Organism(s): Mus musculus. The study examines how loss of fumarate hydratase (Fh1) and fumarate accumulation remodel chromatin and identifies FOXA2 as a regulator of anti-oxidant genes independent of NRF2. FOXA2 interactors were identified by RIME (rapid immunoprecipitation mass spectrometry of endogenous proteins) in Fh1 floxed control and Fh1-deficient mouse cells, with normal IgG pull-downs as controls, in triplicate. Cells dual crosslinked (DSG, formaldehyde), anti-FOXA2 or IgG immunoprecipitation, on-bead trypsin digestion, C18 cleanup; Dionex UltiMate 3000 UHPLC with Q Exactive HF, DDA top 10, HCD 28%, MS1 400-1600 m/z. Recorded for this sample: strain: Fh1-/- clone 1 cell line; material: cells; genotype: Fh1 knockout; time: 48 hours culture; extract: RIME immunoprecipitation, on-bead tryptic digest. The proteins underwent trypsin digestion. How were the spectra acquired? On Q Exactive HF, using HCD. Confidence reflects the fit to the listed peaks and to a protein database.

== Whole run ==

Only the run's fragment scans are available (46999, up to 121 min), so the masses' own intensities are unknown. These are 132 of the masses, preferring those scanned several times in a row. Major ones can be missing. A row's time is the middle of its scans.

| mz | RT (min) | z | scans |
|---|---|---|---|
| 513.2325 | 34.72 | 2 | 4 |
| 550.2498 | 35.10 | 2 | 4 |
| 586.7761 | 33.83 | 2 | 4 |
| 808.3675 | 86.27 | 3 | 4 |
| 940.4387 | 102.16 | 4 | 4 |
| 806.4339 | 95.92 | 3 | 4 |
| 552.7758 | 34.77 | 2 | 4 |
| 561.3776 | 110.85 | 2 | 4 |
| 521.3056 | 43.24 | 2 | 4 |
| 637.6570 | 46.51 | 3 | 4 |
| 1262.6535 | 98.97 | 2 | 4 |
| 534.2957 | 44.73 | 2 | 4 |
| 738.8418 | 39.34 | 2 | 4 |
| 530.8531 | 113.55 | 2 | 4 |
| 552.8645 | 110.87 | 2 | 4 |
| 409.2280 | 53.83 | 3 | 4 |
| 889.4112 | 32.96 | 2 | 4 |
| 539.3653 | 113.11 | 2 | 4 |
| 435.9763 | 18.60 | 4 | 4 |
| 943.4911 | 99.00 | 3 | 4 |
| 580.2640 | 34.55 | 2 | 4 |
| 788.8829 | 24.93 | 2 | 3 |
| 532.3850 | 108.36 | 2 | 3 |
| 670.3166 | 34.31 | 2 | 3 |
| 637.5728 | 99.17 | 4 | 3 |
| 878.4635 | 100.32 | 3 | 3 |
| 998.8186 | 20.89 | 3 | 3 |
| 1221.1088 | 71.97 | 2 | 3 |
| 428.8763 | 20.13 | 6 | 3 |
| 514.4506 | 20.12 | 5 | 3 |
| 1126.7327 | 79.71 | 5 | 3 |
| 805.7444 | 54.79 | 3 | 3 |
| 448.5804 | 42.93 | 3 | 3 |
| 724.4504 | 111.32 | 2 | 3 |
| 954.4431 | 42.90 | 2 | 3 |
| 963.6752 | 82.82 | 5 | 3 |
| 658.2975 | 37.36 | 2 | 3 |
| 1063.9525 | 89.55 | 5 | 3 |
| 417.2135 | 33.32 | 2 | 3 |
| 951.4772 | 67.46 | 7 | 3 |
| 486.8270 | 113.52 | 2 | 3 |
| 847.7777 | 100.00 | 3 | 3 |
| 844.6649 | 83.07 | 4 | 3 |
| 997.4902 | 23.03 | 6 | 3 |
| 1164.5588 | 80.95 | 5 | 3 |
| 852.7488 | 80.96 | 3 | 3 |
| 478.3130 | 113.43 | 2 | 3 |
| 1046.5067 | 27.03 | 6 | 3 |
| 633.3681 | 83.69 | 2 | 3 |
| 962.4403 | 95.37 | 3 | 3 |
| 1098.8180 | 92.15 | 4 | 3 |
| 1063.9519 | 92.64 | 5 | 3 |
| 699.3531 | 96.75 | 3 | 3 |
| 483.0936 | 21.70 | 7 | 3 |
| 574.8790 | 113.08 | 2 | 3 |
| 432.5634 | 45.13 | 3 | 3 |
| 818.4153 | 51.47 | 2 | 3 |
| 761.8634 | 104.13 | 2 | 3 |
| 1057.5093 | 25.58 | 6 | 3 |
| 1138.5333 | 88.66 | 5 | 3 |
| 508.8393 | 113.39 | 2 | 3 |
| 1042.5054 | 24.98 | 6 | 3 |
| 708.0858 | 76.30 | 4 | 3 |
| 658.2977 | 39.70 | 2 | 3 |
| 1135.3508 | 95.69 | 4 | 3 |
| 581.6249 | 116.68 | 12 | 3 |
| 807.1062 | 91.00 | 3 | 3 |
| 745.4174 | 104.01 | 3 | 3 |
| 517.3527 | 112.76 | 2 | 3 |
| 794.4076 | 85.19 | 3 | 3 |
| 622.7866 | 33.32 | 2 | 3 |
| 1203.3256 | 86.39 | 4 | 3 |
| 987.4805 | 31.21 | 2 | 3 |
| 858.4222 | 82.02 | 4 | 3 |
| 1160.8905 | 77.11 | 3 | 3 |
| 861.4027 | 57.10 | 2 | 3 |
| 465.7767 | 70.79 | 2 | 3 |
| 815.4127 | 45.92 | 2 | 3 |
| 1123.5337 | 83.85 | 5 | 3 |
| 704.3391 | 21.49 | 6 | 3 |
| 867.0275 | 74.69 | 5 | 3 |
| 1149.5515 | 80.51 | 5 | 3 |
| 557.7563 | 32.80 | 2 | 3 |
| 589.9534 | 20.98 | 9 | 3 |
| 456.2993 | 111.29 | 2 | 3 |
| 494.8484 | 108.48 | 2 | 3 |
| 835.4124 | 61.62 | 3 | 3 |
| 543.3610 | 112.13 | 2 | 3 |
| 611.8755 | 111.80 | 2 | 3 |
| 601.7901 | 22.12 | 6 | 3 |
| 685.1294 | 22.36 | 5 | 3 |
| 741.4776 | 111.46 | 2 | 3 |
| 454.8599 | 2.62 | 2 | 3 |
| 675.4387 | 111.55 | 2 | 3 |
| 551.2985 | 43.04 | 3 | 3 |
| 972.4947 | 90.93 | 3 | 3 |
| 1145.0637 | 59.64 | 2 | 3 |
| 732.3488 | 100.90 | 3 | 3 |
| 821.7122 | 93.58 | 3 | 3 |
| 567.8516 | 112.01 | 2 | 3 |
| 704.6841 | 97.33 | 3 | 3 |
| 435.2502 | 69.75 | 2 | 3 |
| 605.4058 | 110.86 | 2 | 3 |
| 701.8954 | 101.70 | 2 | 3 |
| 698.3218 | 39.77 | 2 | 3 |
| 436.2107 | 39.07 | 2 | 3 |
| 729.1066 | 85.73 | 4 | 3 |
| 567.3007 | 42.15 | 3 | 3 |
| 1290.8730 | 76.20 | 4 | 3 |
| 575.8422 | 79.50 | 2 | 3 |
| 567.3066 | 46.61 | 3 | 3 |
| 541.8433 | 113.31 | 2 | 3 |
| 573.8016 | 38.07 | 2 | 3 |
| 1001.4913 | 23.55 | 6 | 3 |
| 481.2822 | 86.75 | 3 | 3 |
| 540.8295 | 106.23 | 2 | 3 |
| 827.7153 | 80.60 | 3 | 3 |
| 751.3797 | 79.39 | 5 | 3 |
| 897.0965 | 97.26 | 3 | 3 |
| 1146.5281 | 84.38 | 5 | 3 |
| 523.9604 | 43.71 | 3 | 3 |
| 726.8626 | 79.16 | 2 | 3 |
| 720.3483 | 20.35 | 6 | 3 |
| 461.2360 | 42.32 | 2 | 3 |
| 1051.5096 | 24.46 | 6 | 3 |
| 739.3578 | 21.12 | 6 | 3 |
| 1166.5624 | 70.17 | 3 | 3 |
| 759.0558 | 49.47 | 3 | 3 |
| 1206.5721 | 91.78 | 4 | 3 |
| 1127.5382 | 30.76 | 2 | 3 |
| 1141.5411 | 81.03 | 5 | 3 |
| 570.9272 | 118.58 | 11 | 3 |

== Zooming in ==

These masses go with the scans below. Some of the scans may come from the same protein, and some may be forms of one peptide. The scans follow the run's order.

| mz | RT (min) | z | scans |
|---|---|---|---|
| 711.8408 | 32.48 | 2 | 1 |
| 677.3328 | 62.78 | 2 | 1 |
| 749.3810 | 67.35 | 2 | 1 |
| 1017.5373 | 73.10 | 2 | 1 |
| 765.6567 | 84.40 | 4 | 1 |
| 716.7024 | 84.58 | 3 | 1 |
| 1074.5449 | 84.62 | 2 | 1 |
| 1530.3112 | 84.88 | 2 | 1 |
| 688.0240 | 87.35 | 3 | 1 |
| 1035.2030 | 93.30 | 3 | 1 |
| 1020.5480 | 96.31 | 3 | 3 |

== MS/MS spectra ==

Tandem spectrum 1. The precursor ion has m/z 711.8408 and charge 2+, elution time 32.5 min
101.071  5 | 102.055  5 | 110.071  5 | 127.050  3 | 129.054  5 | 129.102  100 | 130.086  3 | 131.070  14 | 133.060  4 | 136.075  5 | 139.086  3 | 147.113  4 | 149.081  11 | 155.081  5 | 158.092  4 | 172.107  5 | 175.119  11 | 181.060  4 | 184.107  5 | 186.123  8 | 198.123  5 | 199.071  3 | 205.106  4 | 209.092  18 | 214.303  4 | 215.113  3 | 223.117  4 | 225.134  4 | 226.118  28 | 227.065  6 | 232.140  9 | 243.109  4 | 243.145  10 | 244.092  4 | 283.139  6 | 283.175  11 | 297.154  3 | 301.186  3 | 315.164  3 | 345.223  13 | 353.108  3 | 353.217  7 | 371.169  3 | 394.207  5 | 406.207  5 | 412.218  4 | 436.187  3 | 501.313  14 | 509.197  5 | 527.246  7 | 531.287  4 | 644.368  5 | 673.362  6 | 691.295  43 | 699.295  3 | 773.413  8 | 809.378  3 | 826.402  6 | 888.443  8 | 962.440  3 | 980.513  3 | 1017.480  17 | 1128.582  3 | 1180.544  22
Peptide: NKYEDEINK[Glutaryl]R, 0.90
Source protein: Keratin, type II cytoskeletal 8 (Krt8, P11679) (or a close relative)
Fragment matches:
102.06	imm(E)
136.08	imm(Y)
158.09	y1-NH3
175.12	y1
225.13	b2-H2O
226.12	b2-NH3
243.15	b2
406.21	b3
531.29	y3
644.37	y4
773.41	y5
888.44	y6
1017.48	y7
1180.54	y8

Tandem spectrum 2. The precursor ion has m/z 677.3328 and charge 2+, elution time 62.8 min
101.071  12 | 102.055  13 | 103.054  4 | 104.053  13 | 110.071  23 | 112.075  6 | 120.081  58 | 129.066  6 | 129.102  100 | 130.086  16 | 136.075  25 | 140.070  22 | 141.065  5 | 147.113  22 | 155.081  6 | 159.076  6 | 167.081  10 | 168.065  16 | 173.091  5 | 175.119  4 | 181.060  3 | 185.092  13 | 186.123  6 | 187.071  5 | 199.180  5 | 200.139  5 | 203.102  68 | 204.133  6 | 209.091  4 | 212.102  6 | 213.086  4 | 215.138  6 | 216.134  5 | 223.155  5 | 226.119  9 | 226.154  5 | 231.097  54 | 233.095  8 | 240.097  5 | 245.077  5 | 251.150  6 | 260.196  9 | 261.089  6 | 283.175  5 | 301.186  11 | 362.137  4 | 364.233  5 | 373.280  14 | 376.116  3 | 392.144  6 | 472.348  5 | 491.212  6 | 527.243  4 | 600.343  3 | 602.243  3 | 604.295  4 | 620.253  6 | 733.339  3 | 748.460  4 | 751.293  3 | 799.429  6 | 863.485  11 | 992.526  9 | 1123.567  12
Peptide: TEMEN[Deamidated]EFVLIK, 0.99
Source protein: Keratin, type II cytoskeletal 8 (Krt8, P11679) (or a close relative)
Fragment matches:
102.06	imm(E)
104.05	imm(M)
120.08	imm(F)
129.10	y1-H2O
130.09	y1-NH3
147.11	y1
203.10	a2
213.09	b2-H2O
231.10	b2
233.10	internal-EM-CO
245.08	internal-EN[Deamidated]
260.20	y2
261.09	internal-EM
362.14	b3
373.28	y3
376.12	internal-MEN[Deamidated]
392.14	internal-N[Deamidated]EF
472.35	y4
491.21	internal-N[Deamidated]EFV
748.46	y6
863.49	y7
992.53	y8
1123.57	y9

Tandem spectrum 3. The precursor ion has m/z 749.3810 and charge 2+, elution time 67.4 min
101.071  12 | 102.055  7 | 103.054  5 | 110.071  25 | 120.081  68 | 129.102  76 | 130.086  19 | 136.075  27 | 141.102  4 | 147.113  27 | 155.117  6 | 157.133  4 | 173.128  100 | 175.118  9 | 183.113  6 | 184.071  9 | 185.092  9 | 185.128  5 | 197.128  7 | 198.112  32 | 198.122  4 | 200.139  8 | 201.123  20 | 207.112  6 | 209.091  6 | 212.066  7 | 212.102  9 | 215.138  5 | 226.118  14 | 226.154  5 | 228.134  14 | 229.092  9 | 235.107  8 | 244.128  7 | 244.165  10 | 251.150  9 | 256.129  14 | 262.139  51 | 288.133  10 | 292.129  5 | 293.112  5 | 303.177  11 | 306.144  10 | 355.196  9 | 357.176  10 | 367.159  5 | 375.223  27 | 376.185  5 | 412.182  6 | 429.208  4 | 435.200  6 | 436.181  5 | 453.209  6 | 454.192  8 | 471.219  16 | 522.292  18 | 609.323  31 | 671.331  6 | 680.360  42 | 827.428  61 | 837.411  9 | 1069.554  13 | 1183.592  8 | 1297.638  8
Peptide: SLNNK[Glutaryl]FASFIDK, 0.90
Source protein: Keratin, type II cytoskeletal 8 (Krt8, P11679) (or a close relative)
Fragment matches:
120.08	imm(F)
129.10	y1-H2O
130.09	y1-NH3
147.11	y1
173.13	a2
183.11	b2-H2O
200.14	internal-LN-CO
201.12	b2
207.11	internal-SF-CO
228.13	internal-LN
229.09	internal-NN
235.11	internal-SF
244.13	y2-H2O
262.14	y2
288.13	internal-FAS-H2O
306.14	internal-FAS
357.18	internal-NK[Glutaryl]
375.22	y3
376.19	internal-FID
412.18	b4-NH3
429.21	b4
453.21	internal-FASF
471.22	internal-NNK[Glutaryl]
522.29	y4
609.32	y5
671.33	b5
680.36	y6
827.43	y7
1069.55	y8
1183.59	y9
1297.64	y10

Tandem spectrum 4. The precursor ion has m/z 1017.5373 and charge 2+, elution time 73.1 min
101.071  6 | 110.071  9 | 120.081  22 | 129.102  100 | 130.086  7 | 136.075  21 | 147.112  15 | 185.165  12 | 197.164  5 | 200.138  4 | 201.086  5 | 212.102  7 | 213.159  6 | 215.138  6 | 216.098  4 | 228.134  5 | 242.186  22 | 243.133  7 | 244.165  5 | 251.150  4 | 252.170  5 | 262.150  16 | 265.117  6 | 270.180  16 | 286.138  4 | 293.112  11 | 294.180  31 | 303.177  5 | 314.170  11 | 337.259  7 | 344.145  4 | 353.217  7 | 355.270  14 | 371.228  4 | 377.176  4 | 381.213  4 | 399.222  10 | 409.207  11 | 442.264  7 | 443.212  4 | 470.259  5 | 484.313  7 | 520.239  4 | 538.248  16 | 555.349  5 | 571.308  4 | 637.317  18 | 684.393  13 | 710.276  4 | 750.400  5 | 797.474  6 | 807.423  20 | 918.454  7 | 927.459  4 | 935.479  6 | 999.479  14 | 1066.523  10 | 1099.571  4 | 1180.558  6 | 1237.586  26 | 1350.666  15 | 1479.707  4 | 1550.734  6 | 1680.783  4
Peptide: LKLEAELGNMQGLVEDFK, 0.90
Source protein: Keratin, type II cytoskeletal 8 (Krt8, P11679) (or a close relative)
Fragment matches:
101.07	imm(Q)
120.08	imm(F)
129.10	y1-H2O
130.09	y1-NH3
147.11	y1
185.17	internal-LV-CO
201.09	internal-EA
213.16	internal-LV
215.14	internal-LE-CO
242.19	b2
243.13	internal-LE
270.18	internal-GLV
294.18	y2
314.17	internal-LEA
337.26	b3-H2O
344.15	internal-VED
353.22	internal-KLE-H2O
355.27	b3
371.23	internal-KLE
399.22	internal-GLVE
409.21	y3
442.26	internal-KLEA
443.21	internal-LEAE
484.31	b4
520.24	y4-H2O
538.25	y4
555.35	b5
637.32	y5
684.39	b6
750.40	y6
797.47	b7
807.42	y7
918.45	y8-NH3
935.48	y8
1066.52	y9
1099.57	b10
1180.56	y10
1237.59	y11
1350.67	y12
1479.71	y13
1550.73	y14

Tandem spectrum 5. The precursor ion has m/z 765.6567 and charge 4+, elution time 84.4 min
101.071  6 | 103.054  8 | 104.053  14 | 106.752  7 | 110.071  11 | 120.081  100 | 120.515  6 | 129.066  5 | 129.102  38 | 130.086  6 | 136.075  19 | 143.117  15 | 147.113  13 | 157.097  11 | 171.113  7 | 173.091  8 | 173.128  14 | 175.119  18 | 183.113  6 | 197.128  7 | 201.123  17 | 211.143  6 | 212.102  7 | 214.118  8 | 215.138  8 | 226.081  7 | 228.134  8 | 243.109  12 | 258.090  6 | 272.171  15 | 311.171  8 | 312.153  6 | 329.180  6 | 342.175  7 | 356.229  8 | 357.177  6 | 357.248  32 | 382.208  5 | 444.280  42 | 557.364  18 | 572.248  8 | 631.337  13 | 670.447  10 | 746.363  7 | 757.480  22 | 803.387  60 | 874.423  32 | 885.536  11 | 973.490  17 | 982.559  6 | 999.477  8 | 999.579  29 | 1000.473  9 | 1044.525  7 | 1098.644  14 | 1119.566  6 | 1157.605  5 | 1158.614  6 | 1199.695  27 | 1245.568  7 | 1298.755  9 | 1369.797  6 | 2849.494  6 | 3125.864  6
Peptide: GSMGTGVGLGGFGGAGVGGITAVTVNQSLLSPLK, 0.90
Source protein: Keratin, type II cytoskeletal 8 (Krt8, P11679) (or a close relative)
Fragment matches:
101.07	imm(Q)
104.05	imm(M)
120.08	imm(F)
129.07	internal-GA
129.10	y1-H2O
130.09	y1-NH3
143.12	internal-GL-CO
147.11	y1
157.10	internal-GV
171.11	internal-GL
173.09	internal-TA
197.13	internal-IT-H2O
211.14	internal-PL
214.12	internal-VN
215.14	internal-IT
228.13	internal-GLG
243.11	internal-NQ
258.09	b3-H2O
311.17	internal-QSL-H2O
329.18	internal-QSL
342.18	internal-VNQ
357.25	y3
444.28	y4
557.36	y5
572.25	b7-H2O
670.45	y6
757.48	y7
885.54	y8
982.56	y9-NH3
999.58	y9
1098.64	y10
1199.70	y11
1245.57	b16-H2O
1298.76	y12
1369.80	y13
Likely interfering peptide: ISSVTFLSDSVLAVAGDEEVVR (3+), giving y1 175.12, b2 201.12, y5 631.34, y6 746.36, y7 803.39, y8 874.42, y9 973.49, y10 1044.53, y11 1157.61

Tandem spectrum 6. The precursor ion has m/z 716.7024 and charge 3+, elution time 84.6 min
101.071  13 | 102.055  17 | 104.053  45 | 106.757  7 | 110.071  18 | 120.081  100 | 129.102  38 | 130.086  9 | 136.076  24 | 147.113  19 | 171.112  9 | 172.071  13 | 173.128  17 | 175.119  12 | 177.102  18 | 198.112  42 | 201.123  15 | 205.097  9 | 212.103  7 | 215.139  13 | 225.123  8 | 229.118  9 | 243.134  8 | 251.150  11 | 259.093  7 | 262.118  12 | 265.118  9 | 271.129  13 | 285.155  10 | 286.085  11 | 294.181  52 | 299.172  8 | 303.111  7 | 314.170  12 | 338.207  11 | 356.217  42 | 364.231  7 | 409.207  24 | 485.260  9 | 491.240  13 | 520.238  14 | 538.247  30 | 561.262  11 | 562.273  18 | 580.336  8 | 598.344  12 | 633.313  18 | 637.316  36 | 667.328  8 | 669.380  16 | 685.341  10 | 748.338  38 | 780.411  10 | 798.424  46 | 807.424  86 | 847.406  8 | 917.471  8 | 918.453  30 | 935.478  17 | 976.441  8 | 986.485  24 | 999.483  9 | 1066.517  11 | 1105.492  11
Compared with scan 4, this peptide measures about 114.03 Da heavier. Shared peaks include scan 4's y1, y2, y3, y4, y5, y7, y8 and y9. Shifted by that mass: scan 4's b2 to 356.22, b4 to 598.34, b5 to 669.38, b6 to 798.42.
Peptide: LK[Glutaryl]LEAELGNMQGLVEDFK, 0.90
Source protein: Keratin, type II cytoskeletal 8 (Krt8, P11679) (or a close relative)
Fragment matches:
101.07	imm(Q)
102.06	imm(E)
104.05	imm(M)
120.08	imm(F)
129.10	y1-H2O
130.09	y1-NH3
147.11	y1
171.11	internal-LG
172.07	internal-GN
201.12	internal-VE-CO
215.14	internal-LE-CO
225.12	internal-LE-H2O
229.12	internal-VE
243.13	internal-LE
285.16	internal-LGN
294.18	y2
299.17	internal-QGL
303.11	internal-GNM
314.17	internal-LEA
338.21	b2-H2O
356.22	b2
409.21	y3
485.26	internal-K[Glutaryl]LE
520.24	y4-H2O
538.25	y4
580.34	b4-H2O
598.34	b4
637.32	y5
667.33	y12-NH3(2+)
669.38	b5
780.41	b6-H2O
798.42	b6
807.42	y7
917.47	y8-H2O
918.45	y8-NH3
935.48	y8
1066.52	y9

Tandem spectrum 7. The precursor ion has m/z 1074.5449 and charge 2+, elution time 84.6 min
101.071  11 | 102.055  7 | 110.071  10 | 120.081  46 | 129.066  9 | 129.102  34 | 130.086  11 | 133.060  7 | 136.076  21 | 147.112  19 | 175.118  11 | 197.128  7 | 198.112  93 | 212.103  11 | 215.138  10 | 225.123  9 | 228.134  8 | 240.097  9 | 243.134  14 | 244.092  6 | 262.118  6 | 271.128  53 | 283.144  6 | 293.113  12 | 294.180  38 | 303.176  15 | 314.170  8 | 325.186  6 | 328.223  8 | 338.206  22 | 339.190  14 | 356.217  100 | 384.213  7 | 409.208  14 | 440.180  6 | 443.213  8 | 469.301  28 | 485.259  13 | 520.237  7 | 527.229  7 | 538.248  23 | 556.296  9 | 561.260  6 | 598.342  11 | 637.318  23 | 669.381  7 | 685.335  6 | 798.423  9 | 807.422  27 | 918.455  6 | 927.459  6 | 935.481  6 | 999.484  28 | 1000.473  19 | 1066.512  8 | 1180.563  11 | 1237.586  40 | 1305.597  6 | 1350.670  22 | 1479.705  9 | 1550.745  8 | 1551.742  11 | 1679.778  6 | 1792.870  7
Same neutral mass as scan 6, in a different charge state and at about the same time. The peaks in common include that scan's y1, y2, y3, y4, y5, y7, y8 and y9.
Peptide: LK[Glutaryl]LEAELGNMQGLVEDFK, 0.90
Source protein: Keratin, type II cytoskeletal 8 (Krt8, P11679) (or a close relative)
Fragment matches:
101.07	imm(Q)
102.06	imm(E)
120.08	imm(F)
129.10	y1-H2O
130.09	y1-NH3
147.11	y1
215.14	internal-LE-CO
225.12	internal-LE-H2O
243.13	internal-LE
294.18	y2
314.17	internal-LEA
328.22	a2
338.21	b2-H2O
339.19	b2-NH3
356.22	b2
409.21	y3
443.21	internal-LEAE
469.30	b3
485.26	internal-K[Glutaryl]LE
520.24	y4-H2O
538.25	y4
556.30	internal-K[Glutaryl]LEA
598.34	b4
637.32	y5
669.38	b5
798.42	b6
807.42	y7
918.46	y8-NH3
935.48	y8
1066.51	y9
1180.56	y10
1237.59	y11
1350.67	y12
1479.71	y13
1550.75	y14
1551.74	y14 iso1
1679.78	y15
1792.87	y16

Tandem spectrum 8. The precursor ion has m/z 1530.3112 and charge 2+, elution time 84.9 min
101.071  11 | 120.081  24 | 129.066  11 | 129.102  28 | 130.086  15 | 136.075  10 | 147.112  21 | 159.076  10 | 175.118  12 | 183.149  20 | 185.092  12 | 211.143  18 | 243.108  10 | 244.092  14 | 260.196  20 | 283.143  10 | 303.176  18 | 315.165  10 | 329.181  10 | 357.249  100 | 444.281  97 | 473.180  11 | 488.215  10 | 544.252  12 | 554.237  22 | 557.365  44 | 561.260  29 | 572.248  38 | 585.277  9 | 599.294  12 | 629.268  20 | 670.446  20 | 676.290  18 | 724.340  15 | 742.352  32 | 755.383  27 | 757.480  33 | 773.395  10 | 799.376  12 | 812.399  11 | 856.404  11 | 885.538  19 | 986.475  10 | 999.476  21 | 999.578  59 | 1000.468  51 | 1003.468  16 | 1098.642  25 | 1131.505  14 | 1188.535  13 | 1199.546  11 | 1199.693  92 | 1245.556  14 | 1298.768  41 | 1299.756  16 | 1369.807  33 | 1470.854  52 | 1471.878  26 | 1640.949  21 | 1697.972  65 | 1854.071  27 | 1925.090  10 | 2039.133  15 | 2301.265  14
Same neutral mass as scan 5, in a different charge state and at about the same time. The peaks in common include that scan's y6, y7, y8, y9, y10, y11, y12 and y13.
Peptide: GSMGTGVGLGGFGGAGVGGITAVTVNQSLLSPLK, 0.99
Source protein: Keratin, type II cytoskeletal 8 (Krt8, P11679) (or a close relative)
Fragment matches:
101.07	imm(Q)
120.08	imm(F)
129.07	internal-GA
129.10	y1-H2O
130.09	y1-NH3
147.11	y1
159.08	internal-GT
183.15	internal-PL-CO
185.09	internal-SP
211.14	internal-PL
243.11	internal-NQ
260.20	y2
315.17	internal-TVN
329.18	internal-QSL
357.25	y3
444.28	y4
473.18	b6-H2O
557.37	y5
572.25	b7-H2O
629.27	b8-H2O
670.45	y6
742.35	b9-H2O
757.48	y7
799.38	b10-H2O
856.40	b11-H2O
885.54	y8
999.58	y9
1003.47	b12-H2O
1098.64	y10
1188.54	b15-H2O
1199.69	y11
1245.56	b16-H2O
1298.77	y12
1369.81	y13
1470.85	y14
1640.95	y16
1697.97	y17
1854.07	y19
1925.09	y20
2039.13	y22

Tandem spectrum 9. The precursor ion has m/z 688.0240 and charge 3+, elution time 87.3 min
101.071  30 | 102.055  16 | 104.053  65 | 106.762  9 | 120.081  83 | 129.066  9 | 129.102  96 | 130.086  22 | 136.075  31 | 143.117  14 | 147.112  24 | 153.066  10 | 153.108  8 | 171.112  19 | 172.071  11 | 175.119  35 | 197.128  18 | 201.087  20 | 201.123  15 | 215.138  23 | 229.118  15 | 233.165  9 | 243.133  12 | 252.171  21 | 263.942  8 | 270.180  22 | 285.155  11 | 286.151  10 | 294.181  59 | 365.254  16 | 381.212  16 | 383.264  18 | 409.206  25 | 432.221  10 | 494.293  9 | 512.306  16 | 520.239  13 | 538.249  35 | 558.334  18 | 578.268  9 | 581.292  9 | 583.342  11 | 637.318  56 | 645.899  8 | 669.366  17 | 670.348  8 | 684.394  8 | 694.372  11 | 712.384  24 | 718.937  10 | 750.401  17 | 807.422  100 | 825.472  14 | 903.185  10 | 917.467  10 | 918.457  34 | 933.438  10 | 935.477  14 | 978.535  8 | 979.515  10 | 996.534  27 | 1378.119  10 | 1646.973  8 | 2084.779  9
Against scan 4, this peptide measures about 27.99 Da heavier. Recurring here: scan 4's y1, y2, y3, y4, y5, y6, y7 and y8. Moved by the same mass: that scan's b2 to 270.18, b3 to 383.26, b4 to 512.31, b5 to 583.34, b6 to 712.38.
Peptide: [Formyl]-LKLEAELGNMQGLVEDFK, 0.80; or LK[Formyl]LEAELGNMQGLVEDFK, 0.10
The peaks do not settle the modification site.
Source protein: Keratin, type II cytoskeletal 8 (Krt8, P11679) (or a close relative)
Fragment matches for the leading candidate:
101.07	imm(Q)
102.06	imm(E)
104.05	imm(M)
120.08	imm(F)
129.10	y1-H2O
130.09	y1-NH3
143.12	internal-LG-CO
147.11	y1
171.11	internal-LG
172.07	internal-GN
201.09	internal-EA
201.12	internal-VE-CO
215.14	internal-LE-CO
229.12	internal-VE
243.13	internal-LE
252.17	b2-H2O
270.18	b2
285.16	internal-LGN
294.18	y2
365.25	b3-H2O
383.26	b3
409.21	y3
494.29	b4-H2O
512.31	b4
520.24	y4-H2O
538.25	y4
583.34	b5
637.32	y5
684.39	a6
694.37	b6-H2O
712.38	b6
750.40	y6
807.42	y7
825.47	b7
917.47	y8-H2O
918.46	y8-NH3
935.48	y8
979.52	b9-NH3
996.53	b9

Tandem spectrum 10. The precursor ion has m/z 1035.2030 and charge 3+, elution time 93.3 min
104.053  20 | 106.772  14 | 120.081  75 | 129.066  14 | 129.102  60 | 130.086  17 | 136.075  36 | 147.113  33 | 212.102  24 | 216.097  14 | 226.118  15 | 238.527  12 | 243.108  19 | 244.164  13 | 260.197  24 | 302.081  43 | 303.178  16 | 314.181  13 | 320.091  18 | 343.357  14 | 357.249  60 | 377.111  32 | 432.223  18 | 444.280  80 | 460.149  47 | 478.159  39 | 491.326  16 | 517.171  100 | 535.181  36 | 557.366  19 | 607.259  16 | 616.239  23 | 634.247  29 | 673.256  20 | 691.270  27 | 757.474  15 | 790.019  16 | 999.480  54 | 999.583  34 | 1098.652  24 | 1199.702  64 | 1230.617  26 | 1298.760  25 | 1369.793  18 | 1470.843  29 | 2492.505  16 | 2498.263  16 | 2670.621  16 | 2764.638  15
Compared with scan 8, this peptide measures about 43.98 Da heavier. Recurring here: that scan's y5, y7, y9, y10, y11, y12, y13 and y14.
Peptide: [Formyl]-GSM[Oxidation]GTGVGLGGFGGAGVGGITAVTVNQSLLSPLK, 0.90
Source protein: Keratin, type II cytoskeletal 8 (Krt8, P11679) (or a close relative)
Fragment matches:
104.05	imm(M)
120.08	imm(F)
129.07	internal-GA
129.10	y1-H2O
130.09	y1-NH3
147.11	y1
216.10	internal-QS
243.11	internal-NQ
260.20	y2
302.08	b3-H2O
320.09	b3
357.25	y3
377.11	b4
444.28	y4
460.15	b5-H2O
478.16	b5
517.17	b6-H2O
535.18	b6
557.37	y5
616.24	b7-H2O
634.25	b7
673.26	b8-H2O
691.27	b8
757.47	y7
999.58	y9
1098.65	y10
1199.70	y11
1298.76	y12
1369.79	y13
1470.84	y14

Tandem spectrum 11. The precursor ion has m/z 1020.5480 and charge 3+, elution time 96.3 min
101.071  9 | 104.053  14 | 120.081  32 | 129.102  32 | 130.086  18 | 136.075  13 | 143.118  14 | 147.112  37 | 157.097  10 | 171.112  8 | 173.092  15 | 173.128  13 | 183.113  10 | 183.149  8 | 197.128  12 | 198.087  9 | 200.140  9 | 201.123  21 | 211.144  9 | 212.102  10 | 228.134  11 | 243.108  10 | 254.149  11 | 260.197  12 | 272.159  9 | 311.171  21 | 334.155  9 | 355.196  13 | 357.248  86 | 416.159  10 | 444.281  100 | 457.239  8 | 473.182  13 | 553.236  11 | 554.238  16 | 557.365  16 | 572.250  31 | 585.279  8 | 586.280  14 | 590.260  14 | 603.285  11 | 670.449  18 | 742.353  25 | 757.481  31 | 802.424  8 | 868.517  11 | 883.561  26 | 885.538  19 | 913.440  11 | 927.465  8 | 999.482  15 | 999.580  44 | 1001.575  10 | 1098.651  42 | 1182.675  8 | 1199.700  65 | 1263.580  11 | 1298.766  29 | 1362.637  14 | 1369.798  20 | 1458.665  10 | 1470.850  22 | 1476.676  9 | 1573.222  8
Same neutral mass as scan 8, at another charge, but 11 min later. Recurring here: that scan's y7, y8, y9, y10, y11, y12, y13 and y14.
Peptide: GSMGTGVGLGGFGGAGVGGITAVTVNQSLLSPLK, 0.99
Source protein: Keratin, type II cytoskeletal 8 (Krt8, P11679) (or a close relative)
Fragment matches:
101.07	imm(Q)
104.05	imm(M)
120.08	imm(F)
129.10	y1-H2O
130.09	y1-NH3
143.12	internal-GL-CO
147.11	y1
157.10	internal-GV
171.11	internal-GL
173.09	internal-TA
173.13	internal-VT-CO
183.11	internal-VT-H2O
183.15	internal-PL-CO
201.12	internal-VT
211.14	internal-PL
228.13	internal-GLG
243.11	internal-NQ
254.15	internal-GIT-H2O
260.20	y2
272.16	internal-GIT
357.25	y3
416.16	b5-H2O
444.28	y4
473.18	b6-H2O
557.37	y5
572.25	b7-H2O
590.26	b7
670.45	y6
742.35	b9-H2O
757.48	y7
868.52	y8-NH3
885.54	y8
999.58	y9
1098.65	y10
1182.68	y11-NH3
1199.70	y11
1263.58	b16
1298.77	y12
1362.64	b17
1369.80	y13
1458.67	b19-H2O
1470.85	y14
1476.68	b19

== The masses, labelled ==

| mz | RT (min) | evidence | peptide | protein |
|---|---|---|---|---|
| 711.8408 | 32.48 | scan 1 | NKYEDEINK[Glutaryl]R | Krt8 (or a close relative) |
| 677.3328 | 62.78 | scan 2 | TEMEN[Deamidated]EFVLIK | Krt8 (or a close relative) |
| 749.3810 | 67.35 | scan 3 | SLNNK[Glutaryl]FASFIDK | Krt8 (or a close relative) |
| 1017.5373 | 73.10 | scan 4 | LKLEAELGNMQGLVEDFK | Krt8 (or a close relative) |
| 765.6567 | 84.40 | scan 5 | GSMGTGVGLGGFGGAGVGGITAVTVNQSLLSPLK | Krt8 (or a close relative) |
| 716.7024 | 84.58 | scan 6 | LK[Glutaryl]LEAELGNMQGLVEDFK | Krt8 (or a close relative) |
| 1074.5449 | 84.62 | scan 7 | LK[Glutaryl]LEAELGNMQGLVEDFK | Krt8 (or a close relative) |
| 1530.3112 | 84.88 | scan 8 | GSMGTGVGLGGFGGAGVGGITAVTVNQSLLSPLK | Krt8 (or a close relative) |
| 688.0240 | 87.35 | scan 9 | [Formyl]-LKLEAELGNMQGLVEDFK (site uncertain) | Krt8 (or a close relative) |
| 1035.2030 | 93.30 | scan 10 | [Formyl]-GSM[Oxidation]GTGVGLGGFGGAGVGGITAVTVNQSLLSPLK | Krt8 (or a close relative) |
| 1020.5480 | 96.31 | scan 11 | GSMGTGVGLGGFGGAGVGGITAVTVNQSLLSPLK | Krt8 (or a close relative) |

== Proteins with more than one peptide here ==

- Scans 1, 2, 3, 4, 5, 6, 7, 8, 9, 10 and 11: 5 peptides of Keratin, type II cytoskeletal 8 (Krt8, P11679). These scans cover residues 50-83, 103-114 and 165-203 of its 490 residues. 1 of the peptides could also come from a close relative.